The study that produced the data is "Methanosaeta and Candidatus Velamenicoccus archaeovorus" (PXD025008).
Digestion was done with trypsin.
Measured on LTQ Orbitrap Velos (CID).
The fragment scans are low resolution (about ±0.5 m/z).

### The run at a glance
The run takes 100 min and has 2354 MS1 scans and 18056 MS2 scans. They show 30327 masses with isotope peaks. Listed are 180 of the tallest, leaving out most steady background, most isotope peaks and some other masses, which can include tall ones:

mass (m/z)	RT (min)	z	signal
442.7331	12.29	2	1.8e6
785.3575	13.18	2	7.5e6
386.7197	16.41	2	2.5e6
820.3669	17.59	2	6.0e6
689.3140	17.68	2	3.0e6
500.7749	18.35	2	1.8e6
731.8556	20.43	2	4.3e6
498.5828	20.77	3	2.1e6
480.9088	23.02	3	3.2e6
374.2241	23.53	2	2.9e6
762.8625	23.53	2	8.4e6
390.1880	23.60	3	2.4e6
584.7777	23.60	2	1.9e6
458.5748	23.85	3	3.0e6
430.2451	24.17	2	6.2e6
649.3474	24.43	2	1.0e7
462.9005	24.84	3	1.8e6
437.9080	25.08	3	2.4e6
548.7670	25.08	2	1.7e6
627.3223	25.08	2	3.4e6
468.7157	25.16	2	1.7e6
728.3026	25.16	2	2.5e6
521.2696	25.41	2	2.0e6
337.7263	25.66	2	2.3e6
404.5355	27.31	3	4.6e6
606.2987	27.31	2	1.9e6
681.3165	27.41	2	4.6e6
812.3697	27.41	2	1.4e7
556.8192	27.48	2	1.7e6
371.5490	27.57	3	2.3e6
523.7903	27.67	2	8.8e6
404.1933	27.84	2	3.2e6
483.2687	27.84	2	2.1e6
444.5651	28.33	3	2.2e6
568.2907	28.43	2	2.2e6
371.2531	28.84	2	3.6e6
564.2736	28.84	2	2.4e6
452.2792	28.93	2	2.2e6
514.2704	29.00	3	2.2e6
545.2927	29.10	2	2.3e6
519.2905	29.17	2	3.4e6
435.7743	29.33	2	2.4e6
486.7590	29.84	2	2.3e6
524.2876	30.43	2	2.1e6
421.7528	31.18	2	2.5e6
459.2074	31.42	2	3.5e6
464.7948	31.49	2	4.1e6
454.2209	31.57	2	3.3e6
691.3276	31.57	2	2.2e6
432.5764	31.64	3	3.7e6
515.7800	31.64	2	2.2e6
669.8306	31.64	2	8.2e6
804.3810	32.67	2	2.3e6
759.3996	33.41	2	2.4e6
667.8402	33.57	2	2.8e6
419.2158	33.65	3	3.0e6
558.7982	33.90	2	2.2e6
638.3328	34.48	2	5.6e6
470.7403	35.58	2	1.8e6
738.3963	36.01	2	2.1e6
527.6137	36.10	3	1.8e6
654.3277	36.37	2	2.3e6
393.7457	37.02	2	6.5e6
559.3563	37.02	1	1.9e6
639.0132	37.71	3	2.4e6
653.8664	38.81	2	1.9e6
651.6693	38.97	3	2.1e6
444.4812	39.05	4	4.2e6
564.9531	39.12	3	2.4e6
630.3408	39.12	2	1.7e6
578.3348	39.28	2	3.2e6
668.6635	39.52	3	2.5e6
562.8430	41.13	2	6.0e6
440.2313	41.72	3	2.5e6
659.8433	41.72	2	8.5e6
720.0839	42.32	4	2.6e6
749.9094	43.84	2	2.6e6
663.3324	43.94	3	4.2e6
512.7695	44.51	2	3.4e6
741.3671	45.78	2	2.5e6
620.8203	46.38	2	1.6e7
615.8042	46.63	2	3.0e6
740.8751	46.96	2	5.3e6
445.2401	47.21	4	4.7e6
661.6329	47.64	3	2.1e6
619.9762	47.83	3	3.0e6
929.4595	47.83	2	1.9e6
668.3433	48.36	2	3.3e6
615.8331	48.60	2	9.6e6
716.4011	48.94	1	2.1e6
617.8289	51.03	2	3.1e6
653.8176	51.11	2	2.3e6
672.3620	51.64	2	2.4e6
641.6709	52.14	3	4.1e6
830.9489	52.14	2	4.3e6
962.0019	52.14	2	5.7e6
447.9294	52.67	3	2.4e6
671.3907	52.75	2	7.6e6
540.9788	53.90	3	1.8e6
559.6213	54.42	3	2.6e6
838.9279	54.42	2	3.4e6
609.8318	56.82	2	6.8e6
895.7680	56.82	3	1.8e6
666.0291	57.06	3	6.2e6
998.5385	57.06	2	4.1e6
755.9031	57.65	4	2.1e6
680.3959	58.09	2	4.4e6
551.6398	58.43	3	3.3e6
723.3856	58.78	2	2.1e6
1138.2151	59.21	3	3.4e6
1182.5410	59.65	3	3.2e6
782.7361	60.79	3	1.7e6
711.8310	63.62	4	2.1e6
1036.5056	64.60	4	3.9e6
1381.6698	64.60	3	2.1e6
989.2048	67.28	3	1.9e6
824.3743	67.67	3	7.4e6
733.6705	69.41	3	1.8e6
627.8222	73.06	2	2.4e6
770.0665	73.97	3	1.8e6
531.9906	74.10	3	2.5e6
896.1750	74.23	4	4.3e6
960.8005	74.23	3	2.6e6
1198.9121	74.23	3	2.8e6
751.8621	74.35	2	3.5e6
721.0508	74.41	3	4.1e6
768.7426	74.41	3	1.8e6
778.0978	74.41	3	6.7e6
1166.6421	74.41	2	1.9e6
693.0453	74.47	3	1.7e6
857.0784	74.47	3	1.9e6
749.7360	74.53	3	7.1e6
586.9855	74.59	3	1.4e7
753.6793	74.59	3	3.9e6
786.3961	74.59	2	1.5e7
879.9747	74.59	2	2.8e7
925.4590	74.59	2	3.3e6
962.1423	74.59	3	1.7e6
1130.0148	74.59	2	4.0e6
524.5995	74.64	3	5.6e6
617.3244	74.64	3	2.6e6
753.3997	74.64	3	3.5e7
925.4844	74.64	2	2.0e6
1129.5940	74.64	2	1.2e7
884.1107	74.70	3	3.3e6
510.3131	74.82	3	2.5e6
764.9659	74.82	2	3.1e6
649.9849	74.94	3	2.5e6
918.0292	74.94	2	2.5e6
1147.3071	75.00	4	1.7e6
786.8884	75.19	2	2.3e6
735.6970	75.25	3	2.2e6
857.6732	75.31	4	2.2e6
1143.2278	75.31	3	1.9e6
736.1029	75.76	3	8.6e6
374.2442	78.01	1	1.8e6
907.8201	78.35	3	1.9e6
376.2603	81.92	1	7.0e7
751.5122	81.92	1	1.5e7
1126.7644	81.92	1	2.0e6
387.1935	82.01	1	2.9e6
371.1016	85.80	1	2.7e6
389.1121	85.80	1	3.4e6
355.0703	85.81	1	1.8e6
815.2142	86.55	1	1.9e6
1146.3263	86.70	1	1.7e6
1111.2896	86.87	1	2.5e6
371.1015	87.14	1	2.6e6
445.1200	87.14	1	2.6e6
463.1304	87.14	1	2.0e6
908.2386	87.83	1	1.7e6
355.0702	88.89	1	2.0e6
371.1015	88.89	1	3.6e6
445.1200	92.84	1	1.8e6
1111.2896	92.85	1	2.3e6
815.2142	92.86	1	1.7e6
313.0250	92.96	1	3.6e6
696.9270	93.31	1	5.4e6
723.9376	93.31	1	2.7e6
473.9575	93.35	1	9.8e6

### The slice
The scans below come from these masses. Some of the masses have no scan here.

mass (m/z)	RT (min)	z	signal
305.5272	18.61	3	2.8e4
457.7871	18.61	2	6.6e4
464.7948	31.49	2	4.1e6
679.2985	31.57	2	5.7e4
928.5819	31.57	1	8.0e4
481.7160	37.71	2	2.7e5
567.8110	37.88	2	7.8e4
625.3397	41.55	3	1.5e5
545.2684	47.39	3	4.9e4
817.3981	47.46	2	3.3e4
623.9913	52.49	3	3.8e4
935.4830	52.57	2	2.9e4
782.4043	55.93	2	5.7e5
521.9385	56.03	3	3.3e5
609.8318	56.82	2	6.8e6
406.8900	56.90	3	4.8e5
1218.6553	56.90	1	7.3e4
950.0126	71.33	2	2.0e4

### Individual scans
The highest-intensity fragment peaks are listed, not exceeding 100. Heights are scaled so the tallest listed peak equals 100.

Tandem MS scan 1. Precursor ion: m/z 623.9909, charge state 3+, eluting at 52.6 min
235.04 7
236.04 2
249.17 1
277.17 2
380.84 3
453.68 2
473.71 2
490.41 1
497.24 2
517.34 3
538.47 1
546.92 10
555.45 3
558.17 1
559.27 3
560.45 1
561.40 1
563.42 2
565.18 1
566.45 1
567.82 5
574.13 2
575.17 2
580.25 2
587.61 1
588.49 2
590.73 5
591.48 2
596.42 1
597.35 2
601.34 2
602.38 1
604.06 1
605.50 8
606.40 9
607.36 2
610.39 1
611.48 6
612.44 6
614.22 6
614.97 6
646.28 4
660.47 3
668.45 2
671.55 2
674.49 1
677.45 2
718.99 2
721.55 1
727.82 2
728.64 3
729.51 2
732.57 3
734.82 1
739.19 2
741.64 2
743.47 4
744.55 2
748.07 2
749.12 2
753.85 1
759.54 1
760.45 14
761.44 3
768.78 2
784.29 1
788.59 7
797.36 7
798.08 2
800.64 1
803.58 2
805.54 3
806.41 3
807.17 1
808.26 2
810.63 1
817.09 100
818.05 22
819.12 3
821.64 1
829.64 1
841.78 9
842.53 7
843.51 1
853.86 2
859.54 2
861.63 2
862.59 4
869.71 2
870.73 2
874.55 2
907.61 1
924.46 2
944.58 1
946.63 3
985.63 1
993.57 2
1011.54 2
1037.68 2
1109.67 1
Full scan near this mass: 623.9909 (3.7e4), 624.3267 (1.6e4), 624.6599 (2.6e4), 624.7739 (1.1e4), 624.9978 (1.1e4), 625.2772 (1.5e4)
Sequence: LYVGNLTYSVNEEQLK (confidence 0.99)
Peak annotations:
760.45: y6
605.50: y10++
842.53: y7-NH3
862.59: b15++
646.28: y5
555.45: y9++
946.63: y8
660.47: b6
517.34: y4
748.07: y13++
843.51: y7-NH3 M+1

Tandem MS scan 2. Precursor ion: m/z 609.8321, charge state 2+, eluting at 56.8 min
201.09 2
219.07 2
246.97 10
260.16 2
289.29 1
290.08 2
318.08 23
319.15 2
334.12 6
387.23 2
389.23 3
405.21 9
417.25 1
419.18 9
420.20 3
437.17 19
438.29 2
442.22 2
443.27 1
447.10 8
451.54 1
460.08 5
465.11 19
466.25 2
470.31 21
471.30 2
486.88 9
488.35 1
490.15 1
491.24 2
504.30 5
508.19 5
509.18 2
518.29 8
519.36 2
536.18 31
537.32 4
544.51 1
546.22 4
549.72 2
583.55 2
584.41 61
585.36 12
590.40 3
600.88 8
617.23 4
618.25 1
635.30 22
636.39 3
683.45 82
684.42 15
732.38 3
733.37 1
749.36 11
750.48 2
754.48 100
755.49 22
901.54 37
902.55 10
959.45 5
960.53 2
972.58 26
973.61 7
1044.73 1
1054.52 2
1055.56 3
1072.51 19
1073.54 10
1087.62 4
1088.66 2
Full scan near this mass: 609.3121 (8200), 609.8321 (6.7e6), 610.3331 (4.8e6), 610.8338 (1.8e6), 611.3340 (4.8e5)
Sequence: MDAFAVNPLIK (confidence 0.99)
Peak annotations:
754.48: y7
683.45: y6
584.41: y5
901.54: y8
536.18: b5
972.58: y9
318.08: b3
635.30: b6
755.49: y7 M+1
470.31: y4
1072.51: b10
465.11: b4
437.17: a4
684.42: y6 M+1
585.36: y5 M+1
749.36: b7
902.55: y8 M+1
246.97: b2
1073.54: b10 M+1
486.88: y9++
600.88: precursor-H2O++
518.29: b5-H2O
447.10: b4-H2O
973.61: y9 M+1
959.45: b9
508.19: a5
1087.62: y10
617.23: b6-H2O
537.32: b5 M+1
636.39: b6 M+1
1055.56: b10-NH3
732.38: b7-NH3
219.07: a2
1088.66: y10 M+1
260.16: y2
750.48: b7 M+1
466.25: b4 M+1
519.36: b5-H2O M+1
471.30: y4 M+1
960.53: b9 M+1
618.25: b6-H2O M+1
733.37: b7-NH3 M+1

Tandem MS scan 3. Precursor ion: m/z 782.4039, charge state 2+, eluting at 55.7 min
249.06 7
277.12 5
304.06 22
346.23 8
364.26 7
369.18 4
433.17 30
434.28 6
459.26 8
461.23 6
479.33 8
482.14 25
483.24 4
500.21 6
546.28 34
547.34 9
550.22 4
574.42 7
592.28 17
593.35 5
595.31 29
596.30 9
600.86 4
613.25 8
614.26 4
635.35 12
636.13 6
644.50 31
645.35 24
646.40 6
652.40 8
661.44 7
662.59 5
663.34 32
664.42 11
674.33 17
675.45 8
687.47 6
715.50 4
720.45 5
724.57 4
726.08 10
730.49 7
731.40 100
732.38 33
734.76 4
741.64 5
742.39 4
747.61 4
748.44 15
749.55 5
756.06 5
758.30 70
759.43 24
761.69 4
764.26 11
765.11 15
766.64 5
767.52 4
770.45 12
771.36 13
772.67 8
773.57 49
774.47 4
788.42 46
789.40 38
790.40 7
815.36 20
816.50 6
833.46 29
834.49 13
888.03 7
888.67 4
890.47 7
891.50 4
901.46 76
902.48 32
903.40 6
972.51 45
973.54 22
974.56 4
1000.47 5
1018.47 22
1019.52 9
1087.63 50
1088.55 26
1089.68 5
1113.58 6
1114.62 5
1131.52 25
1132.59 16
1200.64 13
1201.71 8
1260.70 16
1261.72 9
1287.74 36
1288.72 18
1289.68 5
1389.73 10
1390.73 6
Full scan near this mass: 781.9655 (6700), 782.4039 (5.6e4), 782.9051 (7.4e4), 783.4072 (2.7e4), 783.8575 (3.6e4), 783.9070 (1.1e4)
Sequence: IYSLDALGGQIEER (confidence 0.99)
Peak annotations:
731.40: y6
901.46: y8
1087.63: y10
773.57: precursor-H2O++
788.42: y7
972.51: y9
1287.74: y12
546.28: y4
732.38: y6 M+1
663.34: b6
902.48: y8 M+1
644.50: y12++
433.17: y3
833.46: b8
1088.55: y10 M+1
1131.52: b11
304.06: y2
973.54: y9 M+1
1018.47: b10
815.36: b8-H2O
1288.72: y12 M+1
592.28: b5
674.33: y5
1132.59: b11 M+1
1260.70: b12
748.44: a7
771.36: y7-NH3
1200.64: y11
834.49: b8 M+1
770.45: y7-H2O
635.35: a6
664.42: b6 M+1
726.08: y13++
1389.73: b13
547.34: y4 M+1
1019.52: b10 M+1
1261.72: b12 M+1
675.45: y5 M+1
346.23: b3-H2O
459.26: b4-H2O
1201.71: y11 M+1
249.06: a2
574.42: b5-H2O
890.47: b9
364.26: b3
1390.73: b13 M+1
434.28: y3 M+1
1113.58: b11-H2O
816.50: b8-H2O M+1
593.35: b5 M+1
277.12: b2
1000.47: b10-H2O
891.50: b9 M+1
600.86: y11++

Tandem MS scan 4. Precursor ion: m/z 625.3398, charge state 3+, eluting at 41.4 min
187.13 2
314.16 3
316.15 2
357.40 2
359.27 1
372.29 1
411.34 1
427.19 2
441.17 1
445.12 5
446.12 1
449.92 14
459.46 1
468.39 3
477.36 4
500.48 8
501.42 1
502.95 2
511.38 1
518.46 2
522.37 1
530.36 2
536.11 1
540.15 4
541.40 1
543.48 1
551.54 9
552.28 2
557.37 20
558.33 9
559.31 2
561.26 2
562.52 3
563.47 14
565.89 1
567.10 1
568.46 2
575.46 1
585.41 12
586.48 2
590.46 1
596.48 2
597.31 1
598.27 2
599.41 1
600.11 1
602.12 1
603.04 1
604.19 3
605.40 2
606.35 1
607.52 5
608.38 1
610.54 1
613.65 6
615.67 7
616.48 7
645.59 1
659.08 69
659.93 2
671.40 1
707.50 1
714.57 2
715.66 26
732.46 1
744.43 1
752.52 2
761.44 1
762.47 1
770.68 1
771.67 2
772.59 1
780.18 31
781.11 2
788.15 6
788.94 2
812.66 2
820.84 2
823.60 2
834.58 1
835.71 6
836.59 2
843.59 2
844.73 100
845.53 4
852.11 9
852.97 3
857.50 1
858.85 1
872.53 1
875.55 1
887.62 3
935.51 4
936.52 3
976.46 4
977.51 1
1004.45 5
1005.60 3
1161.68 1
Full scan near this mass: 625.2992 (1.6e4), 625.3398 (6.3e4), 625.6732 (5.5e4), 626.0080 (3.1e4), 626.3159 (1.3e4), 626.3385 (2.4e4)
Sequence: SVEELGM(ox)ITGQKPVITR (confidence 0.99)
Peak annotations:
844.73: y15++
659.08: y12++
780.18: y14++
715.66: y13++
449.92: y8++
563.47: y15+++
585.41: y5
500.48: y9++
445.12: b4
976.46: b9
568.46: y5-NH3
530.36: a5
586.48: y5 M+1
977.51: b9 M+1
446.12: b4 M+1

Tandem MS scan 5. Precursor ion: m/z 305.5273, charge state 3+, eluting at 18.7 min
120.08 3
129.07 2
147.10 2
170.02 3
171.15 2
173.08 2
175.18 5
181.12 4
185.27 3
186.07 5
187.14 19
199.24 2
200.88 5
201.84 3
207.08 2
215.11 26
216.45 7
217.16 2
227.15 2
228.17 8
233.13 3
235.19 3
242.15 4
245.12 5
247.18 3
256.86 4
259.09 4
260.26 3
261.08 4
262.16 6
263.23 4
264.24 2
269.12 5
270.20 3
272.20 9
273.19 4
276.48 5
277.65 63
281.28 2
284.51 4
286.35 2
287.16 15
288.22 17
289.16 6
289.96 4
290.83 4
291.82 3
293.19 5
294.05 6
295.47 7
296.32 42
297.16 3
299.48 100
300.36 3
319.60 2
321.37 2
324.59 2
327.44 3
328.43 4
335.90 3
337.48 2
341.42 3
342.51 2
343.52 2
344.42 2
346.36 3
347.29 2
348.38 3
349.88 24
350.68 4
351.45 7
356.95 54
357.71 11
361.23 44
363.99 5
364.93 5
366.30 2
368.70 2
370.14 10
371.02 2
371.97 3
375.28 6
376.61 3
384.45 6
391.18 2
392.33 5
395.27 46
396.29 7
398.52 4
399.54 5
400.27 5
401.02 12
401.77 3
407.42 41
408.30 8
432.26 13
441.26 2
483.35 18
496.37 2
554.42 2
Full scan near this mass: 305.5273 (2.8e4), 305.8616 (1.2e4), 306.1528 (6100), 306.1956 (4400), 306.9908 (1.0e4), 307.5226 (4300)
Sequence: GQILAALTK (confidence 0.70)
Peak annotations:
277.65: b6++
361.23: y3
483.35: b5
432.26: y4
186.07: b2
147.10: y1
554.42: b6

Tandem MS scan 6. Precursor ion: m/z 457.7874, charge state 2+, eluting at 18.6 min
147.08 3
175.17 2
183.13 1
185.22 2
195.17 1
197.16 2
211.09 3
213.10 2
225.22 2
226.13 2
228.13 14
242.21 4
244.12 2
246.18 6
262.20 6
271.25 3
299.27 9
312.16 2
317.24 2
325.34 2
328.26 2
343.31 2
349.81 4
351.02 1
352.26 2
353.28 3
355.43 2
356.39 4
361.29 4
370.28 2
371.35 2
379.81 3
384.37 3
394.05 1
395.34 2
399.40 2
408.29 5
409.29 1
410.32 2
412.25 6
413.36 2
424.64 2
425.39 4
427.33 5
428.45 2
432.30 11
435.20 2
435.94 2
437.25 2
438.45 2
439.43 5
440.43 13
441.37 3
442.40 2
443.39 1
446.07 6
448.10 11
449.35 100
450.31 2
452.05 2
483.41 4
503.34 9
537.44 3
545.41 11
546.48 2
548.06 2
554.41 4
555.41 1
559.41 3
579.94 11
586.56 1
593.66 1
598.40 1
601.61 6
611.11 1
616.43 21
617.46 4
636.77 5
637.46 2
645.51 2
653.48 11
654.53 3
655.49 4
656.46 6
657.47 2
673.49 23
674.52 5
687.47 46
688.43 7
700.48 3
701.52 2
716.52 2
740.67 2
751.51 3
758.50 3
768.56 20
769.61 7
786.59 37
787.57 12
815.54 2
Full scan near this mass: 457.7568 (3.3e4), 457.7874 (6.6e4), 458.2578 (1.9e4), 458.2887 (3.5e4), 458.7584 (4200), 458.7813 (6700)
Sequence: GQILAALTK (confidence 0.65)
Peak annotations:
616.43: y6
768.56: b8
432.30: y4
503.34: y5
299.27: b3
769.61: b8 M+1
412.25: b4
483.41: b5
554.41: b6
361.29: y3
617.46: y6 M+1
271.25: a3
147.08: y1
751.51: b8-NH3
413.36: b4 M+1
555.41: b6 M+1

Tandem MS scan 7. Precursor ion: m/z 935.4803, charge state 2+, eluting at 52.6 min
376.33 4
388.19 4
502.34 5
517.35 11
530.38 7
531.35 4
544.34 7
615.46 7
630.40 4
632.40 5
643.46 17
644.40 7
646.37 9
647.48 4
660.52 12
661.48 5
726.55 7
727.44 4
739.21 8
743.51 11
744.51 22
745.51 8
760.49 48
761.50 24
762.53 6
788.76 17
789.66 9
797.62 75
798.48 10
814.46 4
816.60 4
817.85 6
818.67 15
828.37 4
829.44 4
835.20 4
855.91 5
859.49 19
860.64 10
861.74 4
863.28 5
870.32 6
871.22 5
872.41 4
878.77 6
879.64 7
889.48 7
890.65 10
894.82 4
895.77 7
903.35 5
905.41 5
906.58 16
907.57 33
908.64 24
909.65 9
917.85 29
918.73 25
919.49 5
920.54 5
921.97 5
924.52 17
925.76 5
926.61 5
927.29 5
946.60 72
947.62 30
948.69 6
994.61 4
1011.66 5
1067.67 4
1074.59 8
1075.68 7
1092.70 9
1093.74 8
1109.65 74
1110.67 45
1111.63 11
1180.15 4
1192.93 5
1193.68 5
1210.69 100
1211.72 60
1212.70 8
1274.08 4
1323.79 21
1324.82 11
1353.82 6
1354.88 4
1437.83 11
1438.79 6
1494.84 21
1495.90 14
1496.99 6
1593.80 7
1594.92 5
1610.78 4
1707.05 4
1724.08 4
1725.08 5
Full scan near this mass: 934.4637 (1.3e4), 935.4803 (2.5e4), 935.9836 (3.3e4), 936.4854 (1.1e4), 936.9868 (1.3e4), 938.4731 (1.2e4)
The same neutral mass as scan 1, in a different charge state and at about the same time. The peaks in common include that scan's b6, y4, y5, y6 and y8.
Sequence: LYVGNLTYSVNEEQLK (confidence 0.99)
Peak annotations:
1210.69: y10
797.62: y14++
1109.65: y9
946.60: y8
1211.72: y10 M+1
760.49: y6
907.57: b8-NH3
947.62: y8 M+1
761.50: b7
908.64: b8-NH3 M+1
744.51: b7-NH3
1494.84: y13
1323.79: y11
859.49: y7
924.52: b8
643.46: b6-NH3
906.58: b8-H2O
1495.90: y13 M+1
660.52: b6
1437.83: y12
743.51: b7-H2O
517.35: y4
1324.82: y11 M+1
860.64: y7 M+1
1092.70: b10-H2O
646.37: y5
745.51: b7-NH3 M+1
530.38: b5-NH3
644.40: b6-NH3 M+1
1438.79: y12 M+1
1353.82: b12
762.53: b7 M+1
661.48: b6 M+1
1011.66: b9
1193.68: y10-NH3
632.40: a6
1610.78: b14
994.61: b9-NH3
1354.88: b12 M+1
1724.08: b15
376.33: b3
647.48: y5 M+1

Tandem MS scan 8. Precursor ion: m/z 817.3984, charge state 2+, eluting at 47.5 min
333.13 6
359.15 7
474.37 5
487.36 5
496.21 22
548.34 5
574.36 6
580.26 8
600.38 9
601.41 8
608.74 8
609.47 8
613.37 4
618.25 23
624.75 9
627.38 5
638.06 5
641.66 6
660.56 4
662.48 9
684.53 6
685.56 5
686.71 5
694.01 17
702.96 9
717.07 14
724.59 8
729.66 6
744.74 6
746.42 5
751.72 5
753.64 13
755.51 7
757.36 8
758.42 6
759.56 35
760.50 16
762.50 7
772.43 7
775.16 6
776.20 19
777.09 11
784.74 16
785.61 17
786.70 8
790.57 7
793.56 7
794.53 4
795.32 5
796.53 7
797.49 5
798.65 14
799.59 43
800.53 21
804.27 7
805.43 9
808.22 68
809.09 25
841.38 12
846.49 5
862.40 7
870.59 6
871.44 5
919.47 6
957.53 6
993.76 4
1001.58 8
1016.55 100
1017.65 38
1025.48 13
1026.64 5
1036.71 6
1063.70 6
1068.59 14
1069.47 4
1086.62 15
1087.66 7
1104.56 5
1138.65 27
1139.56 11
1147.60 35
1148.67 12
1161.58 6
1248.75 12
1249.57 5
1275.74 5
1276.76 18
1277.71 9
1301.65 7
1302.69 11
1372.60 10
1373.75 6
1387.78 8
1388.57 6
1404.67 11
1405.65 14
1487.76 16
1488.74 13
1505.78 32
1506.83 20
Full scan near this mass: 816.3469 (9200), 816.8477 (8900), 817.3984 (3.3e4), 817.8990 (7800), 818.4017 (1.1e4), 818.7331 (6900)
Sequence: KTQEMPFYIYADK (confidence 0.99)
Peak annotations:
1016.55: y8
808.22: precursor-H2O++
1017.65: y8 M+1
1147.60: y9
1505.78: y12
1138.65: b9
618.25: b5
496.21: y4
1506.83: y12 M+1
1276.76: y10
694.01: y11-H2O++
1487.76: b12
753.64: y12++
1025.48: b8
1148.67: y9 M+1
1404.67: y11
1139.56: b9 M+1
1372.60: b11
1277.71: y10 M+1
600.38: b5-H2O
702.96: y11++
609.47: y5
772.43: y6
862.40: b7
1301.65: b10
755.51: y6-NH3
333.13: y3
574.36: y9++
919.47: y7
1373.75: b11 M+1
487.36: b4
1026.64: b8 M+1

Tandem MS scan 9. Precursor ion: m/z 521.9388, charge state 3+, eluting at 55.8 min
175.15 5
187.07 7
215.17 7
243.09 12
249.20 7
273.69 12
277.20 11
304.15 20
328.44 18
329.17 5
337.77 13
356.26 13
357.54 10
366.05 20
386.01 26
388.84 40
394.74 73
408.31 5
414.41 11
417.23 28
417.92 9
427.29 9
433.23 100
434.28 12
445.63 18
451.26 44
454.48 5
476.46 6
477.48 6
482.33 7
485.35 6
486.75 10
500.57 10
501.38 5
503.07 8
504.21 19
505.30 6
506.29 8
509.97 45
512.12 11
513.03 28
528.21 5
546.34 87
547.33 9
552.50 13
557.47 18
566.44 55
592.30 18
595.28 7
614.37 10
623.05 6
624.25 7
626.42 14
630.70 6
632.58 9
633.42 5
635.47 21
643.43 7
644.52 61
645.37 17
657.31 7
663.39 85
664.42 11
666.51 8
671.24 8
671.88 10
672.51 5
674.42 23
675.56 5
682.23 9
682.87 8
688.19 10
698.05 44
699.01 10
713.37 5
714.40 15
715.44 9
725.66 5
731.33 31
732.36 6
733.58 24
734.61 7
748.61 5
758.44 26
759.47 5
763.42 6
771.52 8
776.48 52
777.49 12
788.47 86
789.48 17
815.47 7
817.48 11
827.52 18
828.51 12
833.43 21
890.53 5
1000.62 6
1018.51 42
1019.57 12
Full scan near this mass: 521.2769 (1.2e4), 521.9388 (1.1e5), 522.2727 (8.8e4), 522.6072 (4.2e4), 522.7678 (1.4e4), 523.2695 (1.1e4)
Same neutral mass as scan 3, at another charge and at about the same time. The peaks in common include scan 3's b10, y2, y3, y4, y5, y6, y7 and y12++.
Sequence: IYSLDALGGQIEER (confidence 0.99)
Peak annotations:
433.23: y3
546.34: y4
788.47: y7
663.39: b6
394.74: y7++
644.52: y12++
566.44: b11++
776.48: b7
509.97: b10++
451.26: y8++
1018.51: b10
388.84: b7++
731.33: y6
417.23: b8++
758.44: b7-H2O
674.42: y5
833.43: b8
304.15: y2
592.30: b5
557.47: b11-H2O++
789.48: y7 M+1
714.40: y6-NH3
337.77: y5++
273.69: y4++
1019.57: b10 M+1
777.49: b7 M+1
434.28: y3 M+1
277.20: b2
664.42: b6 M+1
486.75: y9++
547.33: y4 M+1
715.44: y6-NH3 M+1
249.20: a2
815.47: b8-H2O
657.31: y5-NH3
732.36: y6 M+1
175.15: y1
675.56: y5 M+1
713.37: y6-H2O
759.47: b7-H2O M+1
890.53: b9

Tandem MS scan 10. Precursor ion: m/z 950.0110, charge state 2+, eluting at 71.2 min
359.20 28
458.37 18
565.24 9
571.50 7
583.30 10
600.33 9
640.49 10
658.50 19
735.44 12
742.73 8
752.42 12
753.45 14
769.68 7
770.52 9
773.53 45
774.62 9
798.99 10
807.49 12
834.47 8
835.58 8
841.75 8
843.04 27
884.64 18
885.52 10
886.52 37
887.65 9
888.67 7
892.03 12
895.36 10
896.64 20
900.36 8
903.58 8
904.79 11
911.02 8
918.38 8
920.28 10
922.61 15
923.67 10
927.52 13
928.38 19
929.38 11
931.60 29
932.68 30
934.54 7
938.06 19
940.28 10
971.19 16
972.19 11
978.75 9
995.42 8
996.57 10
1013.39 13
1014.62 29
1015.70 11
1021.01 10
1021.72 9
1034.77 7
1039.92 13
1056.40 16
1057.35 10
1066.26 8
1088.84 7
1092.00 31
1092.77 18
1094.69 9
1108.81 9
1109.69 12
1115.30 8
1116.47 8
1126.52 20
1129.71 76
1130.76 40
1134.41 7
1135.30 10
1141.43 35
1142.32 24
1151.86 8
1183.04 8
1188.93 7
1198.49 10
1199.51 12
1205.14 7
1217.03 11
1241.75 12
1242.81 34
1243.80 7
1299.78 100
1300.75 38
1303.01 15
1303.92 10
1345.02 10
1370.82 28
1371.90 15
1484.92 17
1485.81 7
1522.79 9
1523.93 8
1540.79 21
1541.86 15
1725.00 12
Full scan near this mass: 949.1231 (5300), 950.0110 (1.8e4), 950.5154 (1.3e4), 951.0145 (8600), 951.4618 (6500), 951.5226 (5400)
Sequence: TLAENAGLDQIDSLVALR (confidence 0.99)
Peak annotations:
1299.78: y12
1129.71: y10
773.53: y7
1130.76: y10 M+1
1300.75: y12 M+1
886.52: y8
1242.81: y11
1014.62: y9
1370.82: y13
359.20: y3
843.04: y16++
1540.79: b15
1126.52: b11
658.50: y6
458.37: y4
1484.92: y14
1541.86: b15 M+1
1371.90: y13 M+1
753.45: b8-NH3
1725.00: b17
807.49: y15++
1241.75: b12
1109.69: b11-NH3
752.42: b8-H2O
1015.70: y9 M+1
996.57: b10-NH3 or y9-H2O
583.30: b6-NH3
640.49: y6-H2O or b7-NH3
600.33: b6
770.52: b8
1522.79: b15-H2O
774.62: y7 M+1
887.65: y8 M+1
1523.93: b15-H2O M+1
1243.80: y11 M+1
1485.81: y14 M+1
571.50: y5

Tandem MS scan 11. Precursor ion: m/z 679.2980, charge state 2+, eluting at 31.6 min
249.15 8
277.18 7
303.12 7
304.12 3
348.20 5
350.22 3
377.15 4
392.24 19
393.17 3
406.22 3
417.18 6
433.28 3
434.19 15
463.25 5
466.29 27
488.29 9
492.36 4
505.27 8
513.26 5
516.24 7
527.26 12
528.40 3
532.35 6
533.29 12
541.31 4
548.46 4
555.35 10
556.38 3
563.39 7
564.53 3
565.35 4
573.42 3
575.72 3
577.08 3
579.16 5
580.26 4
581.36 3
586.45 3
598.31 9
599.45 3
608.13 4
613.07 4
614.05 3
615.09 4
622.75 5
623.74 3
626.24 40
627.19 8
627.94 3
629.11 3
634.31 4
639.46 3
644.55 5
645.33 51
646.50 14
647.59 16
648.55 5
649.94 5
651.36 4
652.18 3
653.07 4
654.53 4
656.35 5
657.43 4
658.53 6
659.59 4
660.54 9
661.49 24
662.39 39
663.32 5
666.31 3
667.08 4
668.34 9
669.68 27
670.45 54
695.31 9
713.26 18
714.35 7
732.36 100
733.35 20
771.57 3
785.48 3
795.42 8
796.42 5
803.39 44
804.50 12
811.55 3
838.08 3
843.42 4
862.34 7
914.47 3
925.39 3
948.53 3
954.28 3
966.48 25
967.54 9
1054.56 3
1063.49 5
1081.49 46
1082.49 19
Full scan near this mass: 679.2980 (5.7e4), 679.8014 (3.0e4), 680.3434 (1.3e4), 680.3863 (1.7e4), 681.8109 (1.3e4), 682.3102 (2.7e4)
Sequence: LYDYASPDEER (confidence 0.99)
Peak annotations:
732.36: y6
670.45: precursor-H2O++
645.33: y5
1081.49: y9
803.39: y7
626.24: b5
966.48: y8
733.35: y6 M+1
1082.49: y9 M+1
392.24: b3
713.26: b6
646.50: y5 M+1
804.50: y7 M+1
527.26: a4
555.35: b4
967.54: y8 M+1
695.31: b6-H2O
598.31: a5
627.19: b5 M+1
249.15: a2
277.18: b2
1063.49: y9-H2O
925.39: b8
785.48: y7-H2O
393.17: b3 M+1
556.38: b4 M+1
1054.56: b9
948.53: y8-H2O
433.28: y3

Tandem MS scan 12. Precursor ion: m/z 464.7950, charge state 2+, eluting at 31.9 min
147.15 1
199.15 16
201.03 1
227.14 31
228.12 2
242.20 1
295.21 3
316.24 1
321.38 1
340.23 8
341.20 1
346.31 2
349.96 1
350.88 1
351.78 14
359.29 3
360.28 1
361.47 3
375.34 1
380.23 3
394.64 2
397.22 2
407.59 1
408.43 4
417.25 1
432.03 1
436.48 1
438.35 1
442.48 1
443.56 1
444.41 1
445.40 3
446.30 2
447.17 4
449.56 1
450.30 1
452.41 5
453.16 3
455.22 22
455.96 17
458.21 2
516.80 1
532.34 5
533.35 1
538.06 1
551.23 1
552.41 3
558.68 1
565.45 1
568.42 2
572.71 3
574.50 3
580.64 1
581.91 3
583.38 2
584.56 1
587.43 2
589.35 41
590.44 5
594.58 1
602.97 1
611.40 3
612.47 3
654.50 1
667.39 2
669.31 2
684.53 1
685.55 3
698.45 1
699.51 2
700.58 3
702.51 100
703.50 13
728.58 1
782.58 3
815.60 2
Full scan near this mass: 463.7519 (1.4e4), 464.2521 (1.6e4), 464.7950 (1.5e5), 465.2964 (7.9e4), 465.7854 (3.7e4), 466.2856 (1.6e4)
Sequence: LLIGSVAQK (confidence 0.99)
Peak annotations:
702.51: y7
589.35: y6
227.14: b2
455.96: precursor-H2O++
199.15: a2
351.78: y7++
703.50: y7 M+1
340.23: b3
532.34: y5
590.44: y6 M+1
408.43: y8++
782.58: b8
685.55: y7-NH3
445.40: y4
295.21: y6++
346.31: y3
815.60: y8
533.35: y5 M+1

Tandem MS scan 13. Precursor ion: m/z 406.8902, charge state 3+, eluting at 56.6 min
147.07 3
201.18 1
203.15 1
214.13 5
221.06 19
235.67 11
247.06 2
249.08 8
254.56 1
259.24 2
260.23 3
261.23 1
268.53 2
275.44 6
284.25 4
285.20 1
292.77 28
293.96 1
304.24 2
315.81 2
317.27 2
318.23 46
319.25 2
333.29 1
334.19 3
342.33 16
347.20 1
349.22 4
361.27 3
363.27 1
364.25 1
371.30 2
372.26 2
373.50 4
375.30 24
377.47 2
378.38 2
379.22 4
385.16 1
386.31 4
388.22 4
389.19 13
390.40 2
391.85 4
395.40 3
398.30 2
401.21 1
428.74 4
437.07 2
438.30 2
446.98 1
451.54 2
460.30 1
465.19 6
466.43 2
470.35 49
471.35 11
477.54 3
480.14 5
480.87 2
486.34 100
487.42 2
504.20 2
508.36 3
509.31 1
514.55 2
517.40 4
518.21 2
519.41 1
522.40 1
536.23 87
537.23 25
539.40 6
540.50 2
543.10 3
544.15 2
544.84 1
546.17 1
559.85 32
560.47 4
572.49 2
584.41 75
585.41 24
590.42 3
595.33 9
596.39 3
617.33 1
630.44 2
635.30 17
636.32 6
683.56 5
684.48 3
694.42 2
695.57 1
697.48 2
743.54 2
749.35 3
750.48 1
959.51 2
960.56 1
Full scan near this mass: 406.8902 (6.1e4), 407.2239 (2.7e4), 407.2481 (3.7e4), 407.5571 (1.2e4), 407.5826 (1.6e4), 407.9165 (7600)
Same neutral mass as scan 2, at another charge and at about the same time. Shared peaks include that scan's b4, b5, b6, b7, y2, y4, y5 and y6.
Sequence: MDAFAVNPLIK (confidence 0.99)
Peak annotations:
486.34: y9++
536.23: b5
584.41: y5
470.35: y4
318.23: b6++ or b3
292.77: y5++
537.23: b5 M+1
375.30: b7++
585.41: y5 M+1
635.30: b6
342.33: y6++
471.35: y4 M+1
235.67: y4++
465.19: b4
636.32: b6 M+1
683.56: y6
749.35: b7
260.23: y2
684.48: y6 M+1
147.07: y1
750.48: b7 M+1

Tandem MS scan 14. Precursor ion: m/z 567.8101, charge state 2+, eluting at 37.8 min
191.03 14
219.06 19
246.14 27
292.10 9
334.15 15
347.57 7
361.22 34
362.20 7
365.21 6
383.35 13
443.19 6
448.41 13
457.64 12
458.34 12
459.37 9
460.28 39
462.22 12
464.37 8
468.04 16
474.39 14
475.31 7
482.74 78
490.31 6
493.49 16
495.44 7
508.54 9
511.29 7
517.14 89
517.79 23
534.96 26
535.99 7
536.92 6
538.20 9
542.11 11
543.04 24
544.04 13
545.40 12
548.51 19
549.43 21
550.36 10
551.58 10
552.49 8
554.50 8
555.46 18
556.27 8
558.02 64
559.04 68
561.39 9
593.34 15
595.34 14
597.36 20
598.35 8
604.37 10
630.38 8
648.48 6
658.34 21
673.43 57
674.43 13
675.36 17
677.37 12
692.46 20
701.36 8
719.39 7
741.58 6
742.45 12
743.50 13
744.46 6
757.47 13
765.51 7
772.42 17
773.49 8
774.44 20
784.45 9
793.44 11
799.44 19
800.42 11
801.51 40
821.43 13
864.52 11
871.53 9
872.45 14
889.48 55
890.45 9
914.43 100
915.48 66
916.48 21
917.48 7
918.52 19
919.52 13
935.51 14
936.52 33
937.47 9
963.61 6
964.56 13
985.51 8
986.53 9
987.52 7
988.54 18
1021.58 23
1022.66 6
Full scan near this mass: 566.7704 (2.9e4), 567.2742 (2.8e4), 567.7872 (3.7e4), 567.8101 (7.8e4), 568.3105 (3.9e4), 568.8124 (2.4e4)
Sequence: LGYQNVVDVK (confidence 0.99)
Peak annotations:
482.74: y8++
559.04: precursor-H2O++
673.43: y6
889.48: b8
801.51: y7
460.28: y4
361.22: y3
246.14: y2
1021.58: y9
658.34: b6-NH3
774.44: b7
988.54: b9
675.36: b6
334.15: b3
872.45: b8-NH3
674.43: y6 M+1
964.56: y8
462.22: b4
784.45: y7-NH3
871.53: b8-H2O
890.45: b8 M+1
362.20: y3 M+1
511.29: y9++
443.19: y4-NH3
1022.66: y9 M+1

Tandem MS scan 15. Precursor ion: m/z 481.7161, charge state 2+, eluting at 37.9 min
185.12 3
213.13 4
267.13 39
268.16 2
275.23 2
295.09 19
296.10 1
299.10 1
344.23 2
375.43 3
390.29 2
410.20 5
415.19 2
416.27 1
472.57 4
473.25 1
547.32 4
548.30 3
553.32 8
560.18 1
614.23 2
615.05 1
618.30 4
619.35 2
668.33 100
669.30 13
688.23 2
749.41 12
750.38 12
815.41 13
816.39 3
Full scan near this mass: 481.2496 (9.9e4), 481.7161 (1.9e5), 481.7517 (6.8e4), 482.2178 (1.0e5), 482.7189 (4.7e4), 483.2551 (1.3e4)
Sequence: FFDYDGAK (confidence 0.99)
Peak annotations:
668.33: y6
267.13: a2
295.09: b2
815.41: y7
669.30: y6 M+1
553.32: y5
410.20: b3
816.39: b7
688.23: b5
275.23: y3

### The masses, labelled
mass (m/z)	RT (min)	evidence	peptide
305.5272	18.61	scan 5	GQILAALTK (uncertain)
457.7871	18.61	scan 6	GQILAALTK (uncertain)
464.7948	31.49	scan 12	LLIGSVAQK
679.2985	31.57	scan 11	LYDYASPDEER
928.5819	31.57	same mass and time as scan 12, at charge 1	LLIGSVAQK
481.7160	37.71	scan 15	FFDYDGAK
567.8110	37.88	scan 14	LGYQNVVDVK
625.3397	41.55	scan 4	SVEELGM(ox)ITGQKPVITR
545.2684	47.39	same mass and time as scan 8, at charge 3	KTQEMPFYIYADK
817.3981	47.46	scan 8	KTQEMPFYIYADK
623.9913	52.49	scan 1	LYVGNLTYSVNEEQLK
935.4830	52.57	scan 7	LYVGNLTYSVNEEQLK
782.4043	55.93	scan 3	IYSLDALGGQIEER
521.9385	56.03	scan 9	IYSLDALGGQIEER
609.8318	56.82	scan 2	MDAFAVNPLIK
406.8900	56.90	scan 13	MDAFAVNPLIK
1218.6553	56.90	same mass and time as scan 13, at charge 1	MDAFAVNPLIK
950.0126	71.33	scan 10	TLAENAGLDQIDSLVALR